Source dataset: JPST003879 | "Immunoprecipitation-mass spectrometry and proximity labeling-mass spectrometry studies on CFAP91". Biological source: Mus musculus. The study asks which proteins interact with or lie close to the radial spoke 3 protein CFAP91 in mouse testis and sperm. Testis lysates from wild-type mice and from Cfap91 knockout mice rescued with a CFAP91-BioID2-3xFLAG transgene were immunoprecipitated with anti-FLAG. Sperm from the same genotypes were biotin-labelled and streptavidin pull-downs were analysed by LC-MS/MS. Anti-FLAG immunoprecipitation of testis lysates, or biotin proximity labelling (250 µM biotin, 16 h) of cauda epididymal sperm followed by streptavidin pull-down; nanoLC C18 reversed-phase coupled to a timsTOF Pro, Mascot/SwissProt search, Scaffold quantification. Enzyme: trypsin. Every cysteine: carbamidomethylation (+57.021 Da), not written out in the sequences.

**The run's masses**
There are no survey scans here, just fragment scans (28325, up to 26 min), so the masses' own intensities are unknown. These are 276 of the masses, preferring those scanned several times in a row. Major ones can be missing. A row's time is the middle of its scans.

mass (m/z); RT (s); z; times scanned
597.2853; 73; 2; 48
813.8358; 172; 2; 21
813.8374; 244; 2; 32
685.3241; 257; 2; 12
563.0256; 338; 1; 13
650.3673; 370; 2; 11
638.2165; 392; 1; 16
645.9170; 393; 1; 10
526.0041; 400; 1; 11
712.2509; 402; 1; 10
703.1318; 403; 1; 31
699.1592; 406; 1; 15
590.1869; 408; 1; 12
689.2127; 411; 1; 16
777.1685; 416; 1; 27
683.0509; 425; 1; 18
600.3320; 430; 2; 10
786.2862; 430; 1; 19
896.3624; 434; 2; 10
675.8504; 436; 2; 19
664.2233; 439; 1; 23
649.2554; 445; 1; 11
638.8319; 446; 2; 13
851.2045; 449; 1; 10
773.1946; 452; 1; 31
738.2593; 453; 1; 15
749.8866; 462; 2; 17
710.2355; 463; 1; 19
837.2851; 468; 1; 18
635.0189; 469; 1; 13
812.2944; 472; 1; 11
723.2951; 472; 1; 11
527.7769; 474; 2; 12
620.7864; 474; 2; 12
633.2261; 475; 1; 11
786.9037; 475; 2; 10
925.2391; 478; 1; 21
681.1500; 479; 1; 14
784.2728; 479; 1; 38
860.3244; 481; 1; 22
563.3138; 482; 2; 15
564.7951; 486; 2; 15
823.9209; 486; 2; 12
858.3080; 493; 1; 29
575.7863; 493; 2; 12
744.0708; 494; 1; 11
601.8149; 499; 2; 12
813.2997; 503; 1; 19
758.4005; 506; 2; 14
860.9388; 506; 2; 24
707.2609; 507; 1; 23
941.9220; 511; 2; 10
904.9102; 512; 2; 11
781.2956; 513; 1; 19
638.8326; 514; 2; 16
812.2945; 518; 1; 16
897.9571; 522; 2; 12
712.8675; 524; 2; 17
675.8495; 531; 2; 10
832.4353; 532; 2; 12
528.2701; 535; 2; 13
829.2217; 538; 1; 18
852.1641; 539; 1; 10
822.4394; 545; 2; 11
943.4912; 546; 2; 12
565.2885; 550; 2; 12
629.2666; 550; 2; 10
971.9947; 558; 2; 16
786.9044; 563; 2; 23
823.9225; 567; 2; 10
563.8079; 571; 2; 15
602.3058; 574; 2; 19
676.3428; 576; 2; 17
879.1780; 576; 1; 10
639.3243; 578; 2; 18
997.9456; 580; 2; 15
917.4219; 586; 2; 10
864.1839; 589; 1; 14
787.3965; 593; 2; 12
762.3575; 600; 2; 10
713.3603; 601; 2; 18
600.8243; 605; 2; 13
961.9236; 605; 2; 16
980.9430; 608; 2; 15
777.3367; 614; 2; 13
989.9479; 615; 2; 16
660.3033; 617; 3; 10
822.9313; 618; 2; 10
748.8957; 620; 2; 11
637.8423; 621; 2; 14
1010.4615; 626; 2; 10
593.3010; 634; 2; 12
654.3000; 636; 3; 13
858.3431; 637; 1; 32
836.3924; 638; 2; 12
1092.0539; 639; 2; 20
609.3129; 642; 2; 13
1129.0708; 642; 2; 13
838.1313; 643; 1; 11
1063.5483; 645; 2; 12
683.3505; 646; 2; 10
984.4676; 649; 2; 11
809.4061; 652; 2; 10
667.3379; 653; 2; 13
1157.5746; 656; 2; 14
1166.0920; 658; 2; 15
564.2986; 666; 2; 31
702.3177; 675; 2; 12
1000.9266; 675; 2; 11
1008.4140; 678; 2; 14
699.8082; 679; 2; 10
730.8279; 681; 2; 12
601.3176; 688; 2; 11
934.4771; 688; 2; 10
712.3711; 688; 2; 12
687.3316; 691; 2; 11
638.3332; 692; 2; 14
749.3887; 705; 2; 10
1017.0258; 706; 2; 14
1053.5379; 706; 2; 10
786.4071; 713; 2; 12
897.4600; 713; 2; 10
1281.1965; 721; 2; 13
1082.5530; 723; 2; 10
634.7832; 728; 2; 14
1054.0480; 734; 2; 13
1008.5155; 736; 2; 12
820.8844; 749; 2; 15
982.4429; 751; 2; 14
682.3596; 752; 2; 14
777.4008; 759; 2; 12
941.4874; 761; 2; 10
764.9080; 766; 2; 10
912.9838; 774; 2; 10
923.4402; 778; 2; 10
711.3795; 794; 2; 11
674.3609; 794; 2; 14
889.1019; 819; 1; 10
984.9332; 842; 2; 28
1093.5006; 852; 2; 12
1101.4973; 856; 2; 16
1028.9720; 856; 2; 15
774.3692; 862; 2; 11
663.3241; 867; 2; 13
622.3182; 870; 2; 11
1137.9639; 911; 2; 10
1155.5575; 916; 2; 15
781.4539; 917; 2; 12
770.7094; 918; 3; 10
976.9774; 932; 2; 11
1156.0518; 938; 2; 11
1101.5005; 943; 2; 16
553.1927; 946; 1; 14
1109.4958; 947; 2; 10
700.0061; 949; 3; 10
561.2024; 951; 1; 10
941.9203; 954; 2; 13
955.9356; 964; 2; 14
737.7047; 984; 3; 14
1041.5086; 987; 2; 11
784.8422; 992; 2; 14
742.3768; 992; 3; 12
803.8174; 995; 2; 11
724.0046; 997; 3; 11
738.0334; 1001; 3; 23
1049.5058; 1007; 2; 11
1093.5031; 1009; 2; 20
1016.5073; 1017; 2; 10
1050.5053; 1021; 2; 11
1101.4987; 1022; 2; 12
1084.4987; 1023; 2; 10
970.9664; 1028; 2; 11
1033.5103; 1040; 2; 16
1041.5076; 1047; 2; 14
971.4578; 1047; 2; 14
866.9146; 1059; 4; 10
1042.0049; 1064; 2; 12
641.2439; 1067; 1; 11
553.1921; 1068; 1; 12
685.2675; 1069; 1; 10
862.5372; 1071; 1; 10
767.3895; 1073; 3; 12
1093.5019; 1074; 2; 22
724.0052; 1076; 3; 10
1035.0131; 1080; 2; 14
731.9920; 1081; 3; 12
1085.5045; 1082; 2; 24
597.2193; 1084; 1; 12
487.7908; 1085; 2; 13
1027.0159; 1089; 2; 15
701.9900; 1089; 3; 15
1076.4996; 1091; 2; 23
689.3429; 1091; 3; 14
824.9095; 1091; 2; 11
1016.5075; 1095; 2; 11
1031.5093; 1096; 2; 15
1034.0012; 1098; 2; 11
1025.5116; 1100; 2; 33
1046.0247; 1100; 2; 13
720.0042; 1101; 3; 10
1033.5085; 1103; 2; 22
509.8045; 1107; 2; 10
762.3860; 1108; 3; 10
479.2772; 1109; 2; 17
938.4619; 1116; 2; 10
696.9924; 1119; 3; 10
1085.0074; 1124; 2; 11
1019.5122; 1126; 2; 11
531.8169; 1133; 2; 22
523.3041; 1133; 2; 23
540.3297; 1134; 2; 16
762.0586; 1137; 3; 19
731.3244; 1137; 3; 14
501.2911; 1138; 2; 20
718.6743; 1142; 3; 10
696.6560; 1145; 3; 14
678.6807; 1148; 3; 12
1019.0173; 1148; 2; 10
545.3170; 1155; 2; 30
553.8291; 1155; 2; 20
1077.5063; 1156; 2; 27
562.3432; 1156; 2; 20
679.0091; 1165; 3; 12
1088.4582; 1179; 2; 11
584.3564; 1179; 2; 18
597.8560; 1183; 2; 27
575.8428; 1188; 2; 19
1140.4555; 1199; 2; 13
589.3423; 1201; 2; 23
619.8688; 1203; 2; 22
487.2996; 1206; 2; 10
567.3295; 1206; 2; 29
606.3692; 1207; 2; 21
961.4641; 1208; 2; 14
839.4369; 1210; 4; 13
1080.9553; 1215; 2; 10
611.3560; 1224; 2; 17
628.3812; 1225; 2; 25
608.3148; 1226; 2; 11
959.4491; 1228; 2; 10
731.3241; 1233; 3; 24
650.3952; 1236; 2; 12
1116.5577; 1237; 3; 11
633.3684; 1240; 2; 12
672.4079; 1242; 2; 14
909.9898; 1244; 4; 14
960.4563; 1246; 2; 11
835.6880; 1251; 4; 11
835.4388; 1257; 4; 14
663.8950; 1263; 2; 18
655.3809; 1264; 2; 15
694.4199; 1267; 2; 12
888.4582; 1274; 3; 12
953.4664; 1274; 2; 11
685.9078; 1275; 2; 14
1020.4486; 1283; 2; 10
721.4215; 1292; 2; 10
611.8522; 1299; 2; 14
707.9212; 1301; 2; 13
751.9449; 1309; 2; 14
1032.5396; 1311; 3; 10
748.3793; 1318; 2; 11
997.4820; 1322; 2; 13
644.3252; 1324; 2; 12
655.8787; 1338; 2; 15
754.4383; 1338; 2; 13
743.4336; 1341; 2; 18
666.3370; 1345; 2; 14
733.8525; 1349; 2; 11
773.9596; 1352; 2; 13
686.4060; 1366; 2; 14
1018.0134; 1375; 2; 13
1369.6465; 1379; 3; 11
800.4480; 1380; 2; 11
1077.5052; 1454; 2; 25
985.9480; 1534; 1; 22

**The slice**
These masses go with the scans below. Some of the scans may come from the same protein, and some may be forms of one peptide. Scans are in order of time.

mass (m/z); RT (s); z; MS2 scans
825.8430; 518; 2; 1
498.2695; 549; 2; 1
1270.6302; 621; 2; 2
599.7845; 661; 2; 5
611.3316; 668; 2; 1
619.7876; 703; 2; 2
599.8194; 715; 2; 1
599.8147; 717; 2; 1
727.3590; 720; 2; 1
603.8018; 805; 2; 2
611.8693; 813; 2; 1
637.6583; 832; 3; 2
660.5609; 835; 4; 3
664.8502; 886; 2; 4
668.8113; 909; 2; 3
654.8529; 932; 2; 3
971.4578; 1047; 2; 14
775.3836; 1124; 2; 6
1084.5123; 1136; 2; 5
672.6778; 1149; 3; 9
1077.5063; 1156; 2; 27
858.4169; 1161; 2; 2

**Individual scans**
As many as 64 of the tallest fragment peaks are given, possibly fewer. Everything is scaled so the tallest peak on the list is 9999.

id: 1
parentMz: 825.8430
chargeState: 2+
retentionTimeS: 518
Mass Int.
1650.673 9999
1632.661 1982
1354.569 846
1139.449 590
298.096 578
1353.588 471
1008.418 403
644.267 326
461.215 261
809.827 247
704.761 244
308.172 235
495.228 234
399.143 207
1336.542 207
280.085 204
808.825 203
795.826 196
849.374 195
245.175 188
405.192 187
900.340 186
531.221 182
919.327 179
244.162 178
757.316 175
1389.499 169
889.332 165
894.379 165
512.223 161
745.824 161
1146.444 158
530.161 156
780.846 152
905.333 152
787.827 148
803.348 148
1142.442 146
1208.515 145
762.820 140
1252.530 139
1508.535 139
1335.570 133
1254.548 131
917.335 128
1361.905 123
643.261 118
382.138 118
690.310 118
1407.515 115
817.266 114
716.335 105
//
Possible identities:
#1 CHTIMNCTQTCPK: almost certain
Source protein: Succinate dehydrogenase [ubiquinone] iron-sulfur subunit, mitochondrial (Sdhb, Q9CQA3)
Assigned peaks:
m/z 244.162: y2
m/z 280.085: b2-H2O
m/z 298.096: b2
m/z 399.143: b3
m/z 512.223: b4
m/z 643.261: b5
m/z 716.335: y6-H2O
m/z 745.824: y12++
m/z 757.316: b6
m/z 894.379: y7
m/z 917.335: b7
m/z 1008.418: y8
m/z 1139.449: y9
m/z 1146.444: b9
m/z 1252.530: y10
m/z 1335.570: y11-H2O
m/z 1336.542: y11-NH3
m/z 1353.588: y11
m/z 1389.499: b11-H2O
m/z 1407.515: b11
m/z 1650.673: prec

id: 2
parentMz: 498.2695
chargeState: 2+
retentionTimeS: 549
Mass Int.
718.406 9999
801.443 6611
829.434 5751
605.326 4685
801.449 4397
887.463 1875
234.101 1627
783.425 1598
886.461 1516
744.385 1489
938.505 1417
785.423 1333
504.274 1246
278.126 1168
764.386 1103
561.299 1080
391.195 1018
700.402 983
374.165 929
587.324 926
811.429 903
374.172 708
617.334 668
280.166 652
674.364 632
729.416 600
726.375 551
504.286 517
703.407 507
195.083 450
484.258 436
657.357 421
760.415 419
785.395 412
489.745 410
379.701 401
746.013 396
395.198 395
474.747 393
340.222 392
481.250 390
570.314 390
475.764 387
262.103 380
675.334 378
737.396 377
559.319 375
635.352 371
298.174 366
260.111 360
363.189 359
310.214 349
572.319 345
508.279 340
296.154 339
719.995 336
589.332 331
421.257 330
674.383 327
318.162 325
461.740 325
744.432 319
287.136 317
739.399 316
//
Possible identities:
#1 GHT[Dehydrated]LTLSER: highly likely
Source protein: Propionyl-CoA carboxylase alpha chain, mitochondrial (Pcca, Q91ZA3)
Assigned peaks:
m/z 260.111: b3-H2O
m/z 278.126: b3
m/z 280.166: internal-T[Dehydrated]LT-H2O
m/z 287.136: y2-NH3
m/z 298.174: internal-T[Dehydrated]LT
m/z 374.165: y3-NH3
m/z 391.195: y3
m/z 504.274: y4
m/z 587.324: b6-H2O
m/z 605.326: y5
m/z 674.364: b7-H2O
m/z 700.402: y6-H2O
m/z 718.406: y6
m/z 783.425: y7-H2O
m/z 801.449: y7
m/z 938.505: y8

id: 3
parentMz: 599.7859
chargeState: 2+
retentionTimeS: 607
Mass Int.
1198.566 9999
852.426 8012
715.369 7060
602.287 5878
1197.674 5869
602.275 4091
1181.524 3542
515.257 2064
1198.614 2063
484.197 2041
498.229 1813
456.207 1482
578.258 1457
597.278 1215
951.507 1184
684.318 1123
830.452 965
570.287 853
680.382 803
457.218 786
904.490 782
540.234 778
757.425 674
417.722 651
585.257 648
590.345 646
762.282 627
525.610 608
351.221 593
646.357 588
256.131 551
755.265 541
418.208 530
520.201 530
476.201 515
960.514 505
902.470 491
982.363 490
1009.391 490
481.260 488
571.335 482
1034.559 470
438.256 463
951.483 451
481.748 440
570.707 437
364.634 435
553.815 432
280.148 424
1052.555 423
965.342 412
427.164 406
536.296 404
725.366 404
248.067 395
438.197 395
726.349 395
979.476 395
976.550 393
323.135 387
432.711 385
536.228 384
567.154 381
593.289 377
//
Possible identities:
#1 SCVHISPENR: almost certain
Source protein: Sperm acrosome membrane-associated protein 1 (Spaca1, Q9DA48)
Assigned peaks:
m/z 248.067: b2
m/z 417.722: y7-H2O++
m/z 418.208: y3
m/z 484.197: b4
m/z 498.229: y4-NH3
m/z 515.257: y4
m/z 585.257: y5-NH3
m/z 597.278: b5
m/z 602.287: y5
m/z 684.318: b6
m/z 715.369: y6
m/z 852.426: y7
m/z 951.507: y8
m/z 1198.566: prec

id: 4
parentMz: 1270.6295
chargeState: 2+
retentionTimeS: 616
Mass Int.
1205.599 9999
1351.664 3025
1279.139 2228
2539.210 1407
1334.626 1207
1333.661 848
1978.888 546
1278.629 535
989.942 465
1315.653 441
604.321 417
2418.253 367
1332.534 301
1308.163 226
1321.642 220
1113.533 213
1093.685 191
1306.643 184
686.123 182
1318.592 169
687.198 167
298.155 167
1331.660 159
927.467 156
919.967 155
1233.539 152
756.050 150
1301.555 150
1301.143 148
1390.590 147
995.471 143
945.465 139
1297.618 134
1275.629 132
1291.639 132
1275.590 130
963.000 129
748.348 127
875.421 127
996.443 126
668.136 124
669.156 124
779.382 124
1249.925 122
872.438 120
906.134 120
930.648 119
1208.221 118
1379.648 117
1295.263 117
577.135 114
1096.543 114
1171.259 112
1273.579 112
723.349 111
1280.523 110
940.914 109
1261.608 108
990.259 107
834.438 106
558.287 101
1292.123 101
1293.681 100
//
Possible identities: not identified

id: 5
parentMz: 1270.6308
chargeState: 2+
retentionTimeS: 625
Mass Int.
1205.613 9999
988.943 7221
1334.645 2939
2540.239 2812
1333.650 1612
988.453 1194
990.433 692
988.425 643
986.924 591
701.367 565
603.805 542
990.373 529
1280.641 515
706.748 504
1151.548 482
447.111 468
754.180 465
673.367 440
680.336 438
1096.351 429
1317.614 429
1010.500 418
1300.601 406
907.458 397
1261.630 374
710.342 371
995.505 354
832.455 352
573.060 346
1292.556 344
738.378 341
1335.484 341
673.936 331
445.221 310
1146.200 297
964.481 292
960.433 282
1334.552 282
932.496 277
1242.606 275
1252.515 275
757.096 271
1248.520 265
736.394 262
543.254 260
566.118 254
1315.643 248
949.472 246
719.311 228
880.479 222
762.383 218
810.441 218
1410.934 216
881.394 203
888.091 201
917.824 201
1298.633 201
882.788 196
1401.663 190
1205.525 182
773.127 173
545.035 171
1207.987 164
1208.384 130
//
Possible identities:
#1 TVNESASLRERIEFLNEASVM[Oxidation]K picked at isotope +1: less likely
Assigned peaks:
m/z 680.336: y6
m/z 907.458: y8
m/z 1261.630: prec-NH3++

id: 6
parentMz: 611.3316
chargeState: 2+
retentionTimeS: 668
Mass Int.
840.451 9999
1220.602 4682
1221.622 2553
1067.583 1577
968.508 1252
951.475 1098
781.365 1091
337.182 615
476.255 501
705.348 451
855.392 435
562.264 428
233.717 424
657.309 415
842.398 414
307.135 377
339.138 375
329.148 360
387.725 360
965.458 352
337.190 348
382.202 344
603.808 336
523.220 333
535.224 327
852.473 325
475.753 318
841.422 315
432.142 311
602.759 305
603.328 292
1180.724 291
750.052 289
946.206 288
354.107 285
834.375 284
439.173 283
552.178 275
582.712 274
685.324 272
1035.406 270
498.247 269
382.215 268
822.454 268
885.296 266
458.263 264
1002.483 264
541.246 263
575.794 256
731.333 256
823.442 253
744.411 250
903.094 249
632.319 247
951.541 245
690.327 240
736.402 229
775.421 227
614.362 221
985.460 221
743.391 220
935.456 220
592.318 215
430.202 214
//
Possible identities:
#1 GPVQPETLQPR: almost certain
Source protein: Glutamine rich 2 (Qrich2, A0A140LIY9)
Assigned peaks:
m/z 382.215: b4
m/z 475.753: y8-H2O++
m/z 476.255: y8-NH3++
m/z 614.362: y5
m/z 743.391: y6
m/z 822.454: y7-H2O
m/z 823.442: y7-NH3
m/z 840.451: y7
m/z 951.475: y8-NH3
m/z 968.508: y8
m/z 1067.583: y9

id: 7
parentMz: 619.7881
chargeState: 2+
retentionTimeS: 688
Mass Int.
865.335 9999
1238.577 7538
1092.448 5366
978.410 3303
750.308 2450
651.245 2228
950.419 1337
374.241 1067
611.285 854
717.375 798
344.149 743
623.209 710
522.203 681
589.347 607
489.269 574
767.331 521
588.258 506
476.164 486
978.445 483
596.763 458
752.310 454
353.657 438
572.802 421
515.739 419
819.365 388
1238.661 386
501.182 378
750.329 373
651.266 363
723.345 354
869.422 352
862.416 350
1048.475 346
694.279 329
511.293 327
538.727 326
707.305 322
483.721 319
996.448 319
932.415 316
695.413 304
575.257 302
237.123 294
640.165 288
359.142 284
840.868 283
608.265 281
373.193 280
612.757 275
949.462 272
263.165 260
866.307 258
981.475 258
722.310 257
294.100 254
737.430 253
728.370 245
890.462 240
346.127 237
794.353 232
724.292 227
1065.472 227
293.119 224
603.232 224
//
Possible identities:
#1 M[Oxidation]QT[Dehydrated]YEVDLNK: more likely than not
Source protein: Succinate dehydrogenase [ubiquinone] iron-sulfur subunit, mitochondrial (Sdhb, Q9CQA3), if the peptide is right
Assigned peaks:
m/z 359.142: b3
m/z 374.241: y3
m/z 489.269: y4
m/z 522.203: b4
m/z 611.285: prec-NH3++
m/z 651.245: b5
m/z 717.375: y6
m/z 750.308: b6
m/z 862.416: y7-H2O
m/z 865.335: b7
m/z 978.410: b8
m/z 1092.448: b9
m/z 1238.577: prec

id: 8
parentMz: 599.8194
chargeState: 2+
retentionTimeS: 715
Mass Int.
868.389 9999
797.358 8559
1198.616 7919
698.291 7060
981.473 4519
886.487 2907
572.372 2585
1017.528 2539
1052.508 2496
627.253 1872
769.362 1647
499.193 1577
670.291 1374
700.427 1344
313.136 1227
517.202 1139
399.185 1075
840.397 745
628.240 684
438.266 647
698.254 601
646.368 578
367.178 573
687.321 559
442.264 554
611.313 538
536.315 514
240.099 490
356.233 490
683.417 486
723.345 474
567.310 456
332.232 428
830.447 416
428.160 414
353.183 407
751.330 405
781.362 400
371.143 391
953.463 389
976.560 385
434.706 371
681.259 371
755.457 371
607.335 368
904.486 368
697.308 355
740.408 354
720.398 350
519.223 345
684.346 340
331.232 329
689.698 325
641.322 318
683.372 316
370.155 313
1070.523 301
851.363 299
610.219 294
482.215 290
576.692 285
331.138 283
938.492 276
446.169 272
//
Possible identities: no confident match

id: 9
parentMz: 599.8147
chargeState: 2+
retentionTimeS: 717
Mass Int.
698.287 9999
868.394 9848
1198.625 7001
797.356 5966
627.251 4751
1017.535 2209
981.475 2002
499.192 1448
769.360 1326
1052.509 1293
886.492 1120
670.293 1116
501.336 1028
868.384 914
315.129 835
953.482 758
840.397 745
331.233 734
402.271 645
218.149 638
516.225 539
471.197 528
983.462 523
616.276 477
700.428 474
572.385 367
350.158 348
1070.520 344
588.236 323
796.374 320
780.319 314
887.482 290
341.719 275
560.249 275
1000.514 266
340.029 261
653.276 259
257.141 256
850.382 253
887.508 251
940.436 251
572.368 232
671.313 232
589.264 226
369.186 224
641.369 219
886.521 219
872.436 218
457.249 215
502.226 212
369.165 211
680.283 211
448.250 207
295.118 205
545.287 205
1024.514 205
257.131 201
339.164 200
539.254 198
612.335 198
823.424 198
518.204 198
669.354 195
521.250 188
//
Possible identities: no peptide assigned

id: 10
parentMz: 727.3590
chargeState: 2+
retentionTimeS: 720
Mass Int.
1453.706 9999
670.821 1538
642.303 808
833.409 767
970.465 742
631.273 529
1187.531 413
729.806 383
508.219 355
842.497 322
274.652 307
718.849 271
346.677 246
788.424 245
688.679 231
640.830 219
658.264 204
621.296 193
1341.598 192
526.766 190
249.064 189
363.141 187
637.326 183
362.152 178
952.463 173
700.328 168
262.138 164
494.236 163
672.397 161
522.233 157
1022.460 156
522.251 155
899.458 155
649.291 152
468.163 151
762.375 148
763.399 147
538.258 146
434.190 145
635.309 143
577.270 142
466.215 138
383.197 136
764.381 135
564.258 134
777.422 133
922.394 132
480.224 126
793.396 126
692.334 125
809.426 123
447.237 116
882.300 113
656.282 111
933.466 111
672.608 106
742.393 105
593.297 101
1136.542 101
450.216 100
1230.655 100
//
Possible identities:
#1 IGPDTHAIQAMGDK: almost certain
Source protein: Propionyl-CoA carboxylase alpha chain, mitochondrial (Pcca, Q91ZA3)
Assigned peaks:
m/z 262.138: y2
m/z 346.677: b7++
m/z 383.197: b4
m/z 593.297: a6
m/z 621.296: b6
m/z 631.273: y6-H2O
m/z 635.309: internal-PDTHAI
m/z 642.303: y12++
m/z 649.291: y6
m/z 670.821: y13++
m/z 692.334: b7
m/z 718.849: prec-NH3++
m/z 762.375: y7
m/z 833.409: y8
m/z 933.466: b9
m/z 952.463: y9-H2O
m/z 970.465: y9
m/z 1453.706: prec

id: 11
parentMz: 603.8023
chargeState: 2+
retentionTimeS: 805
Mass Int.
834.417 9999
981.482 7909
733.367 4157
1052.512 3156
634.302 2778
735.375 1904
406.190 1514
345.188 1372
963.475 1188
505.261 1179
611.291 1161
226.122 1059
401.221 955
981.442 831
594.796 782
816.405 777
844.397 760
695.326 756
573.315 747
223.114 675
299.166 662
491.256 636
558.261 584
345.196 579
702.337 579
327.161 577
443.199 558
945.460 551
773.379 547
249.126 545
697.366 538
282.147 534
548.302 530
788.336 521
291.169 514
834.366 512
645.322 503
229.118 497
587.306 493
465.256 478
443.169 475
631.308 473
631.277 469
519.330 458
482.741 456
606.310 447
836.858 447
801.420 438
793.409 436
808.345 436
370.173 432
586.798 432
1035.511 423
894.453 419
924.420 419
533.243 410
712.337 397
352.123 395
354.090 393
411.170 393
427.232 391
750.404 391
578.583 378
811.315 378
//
Possible identities:
#1 GPAFTVEVDGSK: almost certain
Source protein: Propionyl-CoA carboxylase alpha chain, mitochondrial (Pcca, Q91ZA3)
Assigned peaks:
m/z 226.122: b3
m/z 229.118: internal-VE
m/z 291.169: y3
m/z 406.190: y4
m/z 482.741: y9-NH3++
m/z 491.256: y9++
m/z 505.261: y5
m/z 594.796: prec-H2O++
m/z 634.302: y6
m/z 645.322: internal-PAFTVE
m/z 702.337: b7
m/z 733.367: y7
m/z 801.420: b8
m/z 816.405: y8-H2O
m/z 834.417: y8
m/z 963.475: y9-H2O
m/z 981.482: y9
m/z 1035.511: y10-NH3
m/z 1052.512: y10

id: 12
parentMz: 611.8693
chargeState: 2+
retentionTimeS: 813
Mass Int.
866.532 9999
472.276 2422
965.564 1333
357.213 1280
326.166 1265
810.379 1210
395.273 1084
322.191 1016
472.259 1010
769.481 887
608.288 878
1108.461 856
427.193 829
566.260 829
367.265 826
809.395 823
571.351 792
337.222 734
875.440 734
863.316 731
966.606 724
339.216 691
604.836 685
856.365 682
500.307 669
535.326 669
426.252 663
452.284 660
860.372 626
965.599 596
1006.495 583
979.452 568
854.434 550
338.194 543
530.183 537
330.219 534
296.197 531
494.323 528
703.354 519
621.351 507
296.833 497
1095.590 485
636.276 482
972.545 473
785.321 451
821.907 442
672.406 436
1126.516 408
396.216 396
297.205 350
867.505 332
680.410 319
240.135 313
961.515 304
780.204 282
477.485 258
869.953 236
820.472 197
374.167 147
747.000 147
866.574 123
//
Possible identities:
#1 EKVPVVVPEVK: almost certain
Source protein: A kinase (PRKA) anchor protein 14 (Akap14, Q3V0I7)
Assigned peaks:
m/z 240.135: b2-H2O
m/z 296.197: internal-VPV
m/z 357.213: b3
m/z 472.276: y4
m/z 535.326: b5-H2O
m/z 769.481: y7
m/z 866.532: y8
m/z 965.599: y9
m/z 966.606: y9 M+1

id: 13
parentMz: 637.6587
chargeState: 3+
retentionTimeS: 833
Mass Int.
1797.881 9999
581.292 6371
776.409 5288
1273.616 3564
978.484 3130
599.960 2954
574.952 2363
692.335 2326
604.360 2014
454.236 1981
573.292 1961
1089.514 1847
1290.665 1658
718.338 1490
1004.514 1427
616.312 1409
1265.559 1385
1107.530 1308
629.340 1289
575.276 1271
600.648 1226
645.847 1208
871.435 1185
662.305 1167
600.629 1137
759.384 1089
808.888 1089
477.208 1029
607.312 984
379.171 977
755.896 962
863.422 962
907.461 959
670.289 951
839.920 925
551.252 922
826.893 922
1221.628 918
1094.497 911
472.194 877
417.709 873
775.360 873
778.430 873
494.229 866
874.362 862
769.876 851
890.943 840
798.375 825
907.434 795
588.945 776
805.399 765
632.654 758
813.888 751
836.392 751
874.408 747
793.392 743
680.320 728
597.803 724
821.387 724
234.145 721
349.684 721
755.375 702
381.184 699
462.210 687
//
Possible identities:
#1 IGPDTHAIQAMGDKIESK: highly likely
Source protein: Propionyl-CoA carboxylase alpha chain, mitochondrial (Pcca, Q91ZA3)
Assigned peaks:
m/z 234.145: y2
m/z 454.236: y8++
m/z 599.960: y17+++
m/z 604.360: y5
m/z 645.847: y12++
m/z 692.335: b7
m/z 755.896: y14-H2O++
m/z 759.384: y7-NH3
m/z 776.409: y7
m/z 813.888: y15-NH3++
m/z 874.408: b17-NH3++
m/z 890.943: y17-NH3++
m/z 907.461: y8
m/z 978.484: y9
m/z 1004.514: b10
m/z 1089.514: y10-NH3
m/z 1290.665: y12
m/z 1797.881: y17

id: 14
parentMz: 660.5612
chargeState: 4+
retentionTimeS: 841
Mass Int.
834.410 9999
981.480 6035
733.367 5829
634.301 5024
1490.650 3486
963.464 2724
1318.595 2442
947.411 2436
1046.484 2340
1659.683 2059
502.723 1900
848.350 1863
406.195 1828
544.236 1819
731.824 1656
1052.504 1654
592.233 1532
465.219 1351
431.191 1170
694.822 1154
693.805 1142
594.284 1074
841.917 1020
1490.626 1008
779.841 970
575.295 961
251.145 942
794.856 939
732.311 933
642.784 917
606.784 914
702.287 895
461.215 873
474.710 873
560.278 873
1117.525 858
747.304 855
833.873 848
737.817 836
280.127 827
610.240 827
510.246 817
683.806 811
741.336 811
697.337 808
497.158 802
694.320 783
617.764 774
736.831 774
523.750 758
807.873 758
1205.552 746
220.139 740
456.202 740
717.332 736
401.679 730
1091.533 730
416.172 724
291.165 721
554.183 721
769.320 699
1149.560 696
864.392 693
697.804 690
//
Compared with scan 11, the neutral mass is about 1432.63 Da heavier. The peaks in common include that scan's y3, y4, y6, y7, y8, y9 and y10.
Possible identities:
#1 LHDEDHTVVASNN[Deamidated]GPAFTVEVDGSK: highly likely
#2 LHDEDHTVVASNNGPAFTVEVDGSK picked at isotope +1: less likely
A deamidated peptide is hard to tell from a heavier isotope of the unmodified one.
Source protein: Propionyl-CoA carboxylase alpha chain, mitochondrial (Pcca, Q91ZA3)
Assigned peaks (first sequence):
m/z 251.145: b2
m/z 291.165: y3
m/z 406.195: y4
m/z 497.158: internal-HDED
m/z 523.750: b9++
m/z 575.295: y11++
m/z 592.233: b5-H2O
m/z 610.240: b5
m/z 634.301: y6
m/z 717.332: b13++
m/z 733.367: y7
m/z 736.831: b14-H2O++
m/z 747.304: b6
m/z 834.410: y8
m/z 848.350: b7
m/z 947.411: b8
m/z 963.464: y9-H2O
m/z 981.480: y9
m/z 1046.484: b9
m/z 1052.504: y10
m/z 1117.525: b10
m/z 1149.560: y11
m/z 1318.595: b12
m/z 1490.650: b14

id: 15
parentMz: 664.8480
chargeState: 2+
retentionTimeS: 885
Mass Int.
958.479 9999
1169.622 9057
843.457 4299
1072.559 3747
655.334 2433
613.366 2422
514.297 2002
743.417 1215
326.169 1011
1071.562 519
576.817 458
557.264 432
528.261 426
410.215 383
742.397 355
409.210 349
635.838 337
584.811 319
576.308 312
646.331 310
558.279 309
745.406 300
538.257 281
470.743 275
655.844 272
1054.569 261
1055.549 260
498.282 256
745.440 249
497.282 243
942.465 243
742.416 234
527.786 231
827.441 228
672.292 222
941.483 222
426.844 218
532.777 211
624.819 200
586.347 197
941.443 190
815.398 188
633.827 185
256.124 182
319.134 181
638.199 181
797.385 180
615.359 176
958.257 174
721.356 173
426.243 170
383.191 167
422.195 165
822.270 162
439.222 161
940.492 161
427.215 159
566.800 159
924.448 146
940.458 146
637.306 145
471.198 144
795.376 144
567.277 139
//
Possible identities: no confident match

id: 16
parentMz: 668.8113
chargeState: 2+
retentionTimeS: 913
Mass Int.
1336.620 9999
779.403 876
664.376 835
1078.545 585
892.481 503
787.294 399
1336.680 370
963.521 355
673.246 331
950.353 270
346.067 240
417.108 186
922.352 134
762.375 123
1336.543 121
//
Possible identities:
#1 M[Oxidation]E[Dehydrated]DALDNYVIR: highly likely
#2 M[Oxidation]ED[Dehydrated]ALDNYVIR: less likely
The site of the modification is ambiguous.
Source protein: Propionyl-CoA carboxylase alpha chain, mitochondrial (Pcca, Q91ZA3)
Assigned peaks (first sequence):
m/z 664.376: y5
m/z 673.246: b6
m/z 762.375: y6-NH3
m/z 779.403: y6
m/z 787.294: b7
m/z 892.481: y7
m/z 922.352: a8
m/z 950.353: b8
m/z 963.521: y8
m/z 1078.545: y9
m/z 1336.620: prec

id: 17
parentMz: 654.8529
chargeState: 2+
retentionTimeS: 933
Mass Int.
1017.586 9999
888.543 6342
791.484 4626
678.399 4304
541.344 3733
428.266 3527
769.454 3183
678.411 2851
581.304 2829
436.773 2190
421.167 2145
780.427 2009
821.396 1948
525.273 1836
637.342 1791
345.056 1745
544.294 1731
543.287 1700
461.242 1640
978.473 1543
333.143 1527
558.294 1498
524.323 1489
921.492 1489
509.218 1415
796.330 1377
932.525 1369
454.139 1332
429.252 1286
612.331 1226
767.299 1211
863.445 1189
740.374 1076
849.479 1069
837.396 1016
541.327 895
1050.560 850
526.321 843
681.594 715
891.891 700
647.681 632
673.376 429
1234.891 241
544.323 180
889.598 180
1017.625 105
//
Possible identities:
#1 YQEPIHLPGVR: almost certain
Source protein: Propionyl-CoA carboxylase alpha chain, mitochondrial (Pcca, Q91ZA3)
Assigned peaks:
m/z 421.167: b3
m/z 428.266: y4
m/z 524.323: y5-NH3
m/z 541.344: y5
m/z 678.399: y6
m/z 791.484: y7
m/z 863.445: b7-H2O
m/z 888.543: y8
m/z 1017.586: y9

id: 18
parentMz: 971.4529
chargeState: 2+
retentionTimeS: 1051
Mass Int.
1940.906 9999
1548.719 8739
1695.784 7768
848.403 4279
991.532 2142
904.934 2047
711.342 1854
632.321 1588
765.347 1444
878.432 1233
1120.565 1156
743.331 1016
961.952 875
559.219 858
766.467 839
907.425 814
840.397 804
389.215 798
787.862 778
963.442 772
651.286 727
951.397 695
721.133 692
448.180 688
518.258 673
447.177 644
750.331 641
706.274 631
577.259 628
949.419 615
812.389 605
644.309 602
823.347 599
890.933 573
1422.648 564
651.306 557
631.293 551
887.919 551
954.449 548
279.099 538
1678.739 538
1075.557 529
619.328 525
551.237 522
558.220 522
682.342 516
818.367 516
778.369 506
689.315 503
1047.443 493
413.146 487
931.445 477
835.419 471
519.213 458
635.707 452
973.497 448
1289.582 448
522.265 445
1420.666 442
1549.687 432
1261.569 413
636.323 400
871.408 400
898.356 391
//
Possible identities: unassigned

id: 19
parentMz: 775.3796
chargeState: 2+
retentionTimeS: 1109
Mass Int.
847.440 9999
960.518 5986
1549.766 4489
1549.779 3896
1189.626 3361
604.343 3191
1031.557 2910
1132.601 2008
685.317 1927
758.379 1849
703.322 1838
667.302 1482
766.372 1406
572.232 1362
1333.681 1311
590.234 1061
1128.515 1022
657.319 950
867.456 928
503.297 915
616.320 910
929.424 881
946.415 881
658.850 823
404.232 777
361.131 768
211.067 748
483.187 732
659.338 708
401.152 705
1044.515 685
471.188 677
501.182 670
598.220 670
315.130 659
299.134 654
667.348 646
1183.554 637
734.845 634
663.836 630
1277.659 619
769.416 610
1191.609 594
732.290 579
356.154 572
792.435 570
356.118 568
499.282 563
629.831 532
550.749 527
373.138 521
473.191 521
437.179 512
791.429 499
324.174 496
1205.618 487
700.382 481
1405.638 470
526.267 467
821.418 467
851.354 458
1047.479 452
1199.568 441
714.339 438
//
Possible identities:
#1 TDGSGTALGWTVAWK: almost certain
Source protein: Streptavidin (P22629, Streptomyces avidinii), a common contaminant
Assigned peaks:
m/z 361.131: b4
m/z 404.232: y3
m/z 501.182: b6-H2O
m/z 503.297: y4
m/z 572.232: b7-H2O
m/z 590.234: b7
m/z 604.343: y5
m/z 629.831: y12-H2O++
m/z 667.348: y13++
m/z 685.317: b8-H2O
m/z 703.322: b8
m/z 766.372: prec-H2O++
m/z 847.440: y7
m/z 946.415: b10
m/z 960.518: y8
m/z 1031.557: y9
m/z 1047.479: b11
m/z 1128.515: b12-H2O
m/z 1132.601: y10
m/z 1189.626: y11
m/z 1199.568: b13-H2O
m/z 1333.681: y13

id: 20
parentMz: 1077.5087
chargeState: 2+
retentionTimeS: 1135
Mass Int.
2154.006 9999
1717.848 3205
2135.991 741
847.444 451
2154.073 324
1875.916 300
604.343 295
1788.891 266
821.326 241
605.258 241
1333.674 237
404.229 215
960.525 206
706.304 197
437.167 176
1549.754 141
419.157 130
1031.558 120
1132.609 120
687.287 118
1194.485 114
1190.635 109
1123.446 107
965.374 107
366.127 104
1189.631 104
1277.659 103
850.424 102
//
Relative to scan 19, the neutral mass is about 604.26 Da heavier. Shared peaks include that scan's y3, y5, y7, y8, y9, y10, y11 and y13. Shifted by that mass: scan 19's b4 to 965.374 (b10 here), b7 to 1194.485 (b13 here).
Possible identities:
#1 YDSAPATDGSGTALGWTVAWK: almost certain
Source protein: Streptavidin (P22629, Streptomyces avidinii), a common contaminant
Assigned peaks:
m/z 366.127: b3
m/z 404.229: y3
m/z 419.157: b4-H2O
m/z 437.167: b4
m/z 604.343: y5
m/z 605.258: b6
m/z 706.304: b7
m/z 821.326: b8
m/z 847.444: y7
m/z 850.424: y17-H2O++
m/z 960.525: y8
m/z 965.374: b10
m/z 1031.558: y9
m/z 1123.446: b12
m/z 1132.609: y10
m/z 1189.631: y11
m/z 1190.635: y11 M+1
m/z 1194.485: b13
m/z 1333.674: y13
m/z 1549.754: y15
m/z 1717.848: y17
m/z 1788.891: y18
m/z 1875.916: y19
m/z 2154.006: prec

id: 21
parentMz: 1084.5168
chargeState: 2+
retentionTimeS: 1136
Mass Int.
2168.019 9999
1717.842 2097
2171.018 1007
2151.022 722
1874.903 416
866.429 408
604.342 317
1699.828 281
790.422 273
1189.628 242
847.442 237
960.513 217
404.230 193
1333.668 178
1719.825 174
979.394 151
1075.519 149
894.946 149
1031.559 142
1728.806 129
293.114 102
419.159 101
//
Possible identities: unidentified

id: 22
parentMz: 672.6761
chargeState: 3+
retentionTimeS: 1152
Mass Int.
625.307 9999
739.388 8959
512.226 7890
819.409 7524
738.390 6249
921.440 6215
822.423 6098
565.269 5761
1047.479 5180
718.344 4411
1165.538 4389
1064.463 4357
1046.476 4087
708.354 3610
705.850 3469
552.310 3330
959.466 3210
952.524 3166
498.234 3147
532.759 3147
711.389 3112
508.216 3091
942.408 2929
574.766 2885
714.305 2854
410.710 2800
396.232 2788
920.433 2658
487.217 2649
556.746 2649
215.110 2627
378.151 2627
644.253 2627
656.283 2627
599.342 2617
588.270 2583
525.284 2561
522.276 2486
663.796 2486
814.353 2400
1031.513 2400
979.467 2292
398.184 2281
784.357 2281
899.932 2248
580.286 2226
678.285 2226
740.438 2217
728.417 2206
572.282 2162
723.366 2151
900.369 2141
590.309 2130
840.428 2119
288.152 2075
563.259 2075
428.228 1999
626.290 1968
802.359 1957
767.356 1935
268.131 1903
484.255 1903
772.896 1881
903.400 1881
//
Possible identities:
#1 INT[Dehydrated]QWLLTSGTTEANAWK: less likely
Source protein: Streptavidin (P22629, Streptomyces avidinii), a common contaminant, if the peptide is right
Assigned peaks:
m/z 398.184: internal-T[Dehydrated]QW
m/z 428.228: internal-QWL
m/z 512.226: internal-NT[Dehydrated]QW
m/z 532.759: y10++
m/z 572.282: y5-NH3
m/z 574.766: y11-NH3++
m/z 625.307: b5
m/z 718.344: y6
m/z 738.390: b6
m/z 802.359: y7-NH3
m/z 819.409: y7
m/z 920.433: y8
m/z 952.524: b8
m/z 959.466: y9-H2O
m/z 1046.476: y10-H2O
m/z 1047.479: y10-NH3
m/z 1165.538: y11

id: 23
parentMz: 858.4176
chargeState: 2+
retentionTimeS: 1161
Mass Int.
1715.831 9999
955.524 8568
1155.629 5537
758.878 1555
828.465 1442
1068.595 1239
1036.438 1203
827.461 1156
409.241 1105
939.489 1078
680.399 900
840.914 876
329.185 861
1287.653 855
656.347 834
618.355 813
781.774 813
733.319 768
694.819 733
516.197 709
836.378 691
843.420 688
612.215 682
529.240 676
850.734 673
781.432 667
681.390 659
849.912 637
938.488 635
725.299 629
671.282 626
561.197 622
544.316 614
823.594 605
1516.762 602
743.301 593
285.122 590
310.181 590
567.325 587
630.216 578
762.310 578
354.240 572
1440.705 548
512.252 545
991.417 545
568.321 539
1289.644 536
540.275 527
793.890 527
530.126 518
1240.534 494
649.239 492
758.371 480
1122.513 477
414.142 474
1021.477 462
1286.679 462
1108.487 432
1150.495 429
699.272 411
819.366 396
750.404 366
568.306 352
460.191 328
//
Possible identities:
#1 EAGGN[Deamidated]MSIQFLGTVYK: highly likely
Source protein: Propionyl-CoA carboxylase alpha chain, mitochondrial (Pcca, Q91ZA3)
Assigned peaks:
m/z 310.181: y2
m/z 409.241: y3
m/z 561.197: b6
m/z 630.216: b7-H2O
m/z 680.399: y6
m/z 743.301: b8-H2O
m/z 758.371: y14++
m/z 793.890: y15++
m/z 827.461: y7
m/z 849.912: prec-NH3++
m/z 938.488: y8-NH3
m/z 955.524: y8
m/z 1036.438: b10
m/z 1068.595: y9
m/z 1155.629: y10
m/z 1286.679: y11
m/z 1440.705: y13-H2O
m/z 1715.831: prec

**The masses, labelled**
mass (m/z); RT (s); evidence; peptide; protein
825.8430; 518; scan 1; CHTIMNCTQTCPK; Sdhb
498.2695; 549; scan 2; GHT[Dehydrated]LTLSER; Pcca
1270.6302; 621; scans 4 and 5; TVNESASLRERIEFLNEASVM[Oxidation]K picked at isotope +1 (only a guess); -
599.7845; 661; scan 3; SCVHISPENR; Spaca1
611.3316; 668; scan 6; GPVQPETLQPR; Qrich2
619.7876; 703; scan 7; M[Oxidation]QT[Dehydrated]YEVDLNK (uncertain); Sdhb, if the peptide is right
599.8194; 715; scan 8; no label; -
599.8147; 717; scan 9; no label; -
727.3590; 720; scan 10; IGPDTHAIQAMGDK; Pcca
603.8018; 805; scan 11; GPAFTVEVDGSK; Pcca
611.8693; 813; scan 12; EKVPVVVPEVK; Akap14
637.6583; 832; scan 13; IGPDTHAIQAMGDKIESK; Pcca
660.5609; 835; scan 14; LHDEDHTVVASNN[Deamidated]GPAFTVEVDGSK; Pcca
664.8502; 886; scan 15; no label; -
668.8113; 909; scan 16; M[Oxidation]E[Dehydrated]DALDNYVIR (site uncertain); Pcca
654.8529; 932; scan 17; YQEPIHLPGVR; Pcca
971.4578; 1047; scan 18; no label; -
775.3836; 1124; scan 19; TDGSGTALGWTVAWK; Streptavidin (P22629) of Streptomyces avidinii, a contaminant
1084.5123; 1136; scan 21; no label; -
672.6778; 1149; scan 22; INT[Dehydrated]QWLLTSGTTEANAWK (only a guess); Streptavidin (P22629) of Streptomyces avidinii, a contaminant, if the peptide is right
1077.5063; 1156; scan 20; YDSAPATDGSGTALGWTVAWK; Streptavidin (P22629) of Streptomyces avidinii, a contaminant
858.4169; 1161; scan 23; EAGGN[Deamidated]MSIQFLGTVYK; Pcca

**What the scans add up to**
- Scans 2, 10, 11, 13, 14, 16, 17 and 23: 8 peptides of Propionyl-CoA carboxylase alpha chain, mitochondrial (Pcca, Q91ZA3). These scans cover residues 160-177, 416-426, 462-472, 510-518, 561-585 and 616-631 of its 724 residues.
- Scans 19 and 20: 2 peptides of Streptavidin (P22629, Streptomyces avidinii), a common contaminant. These scans cover residues 84-104 of its 183 residues. Scan 22 may belong here too.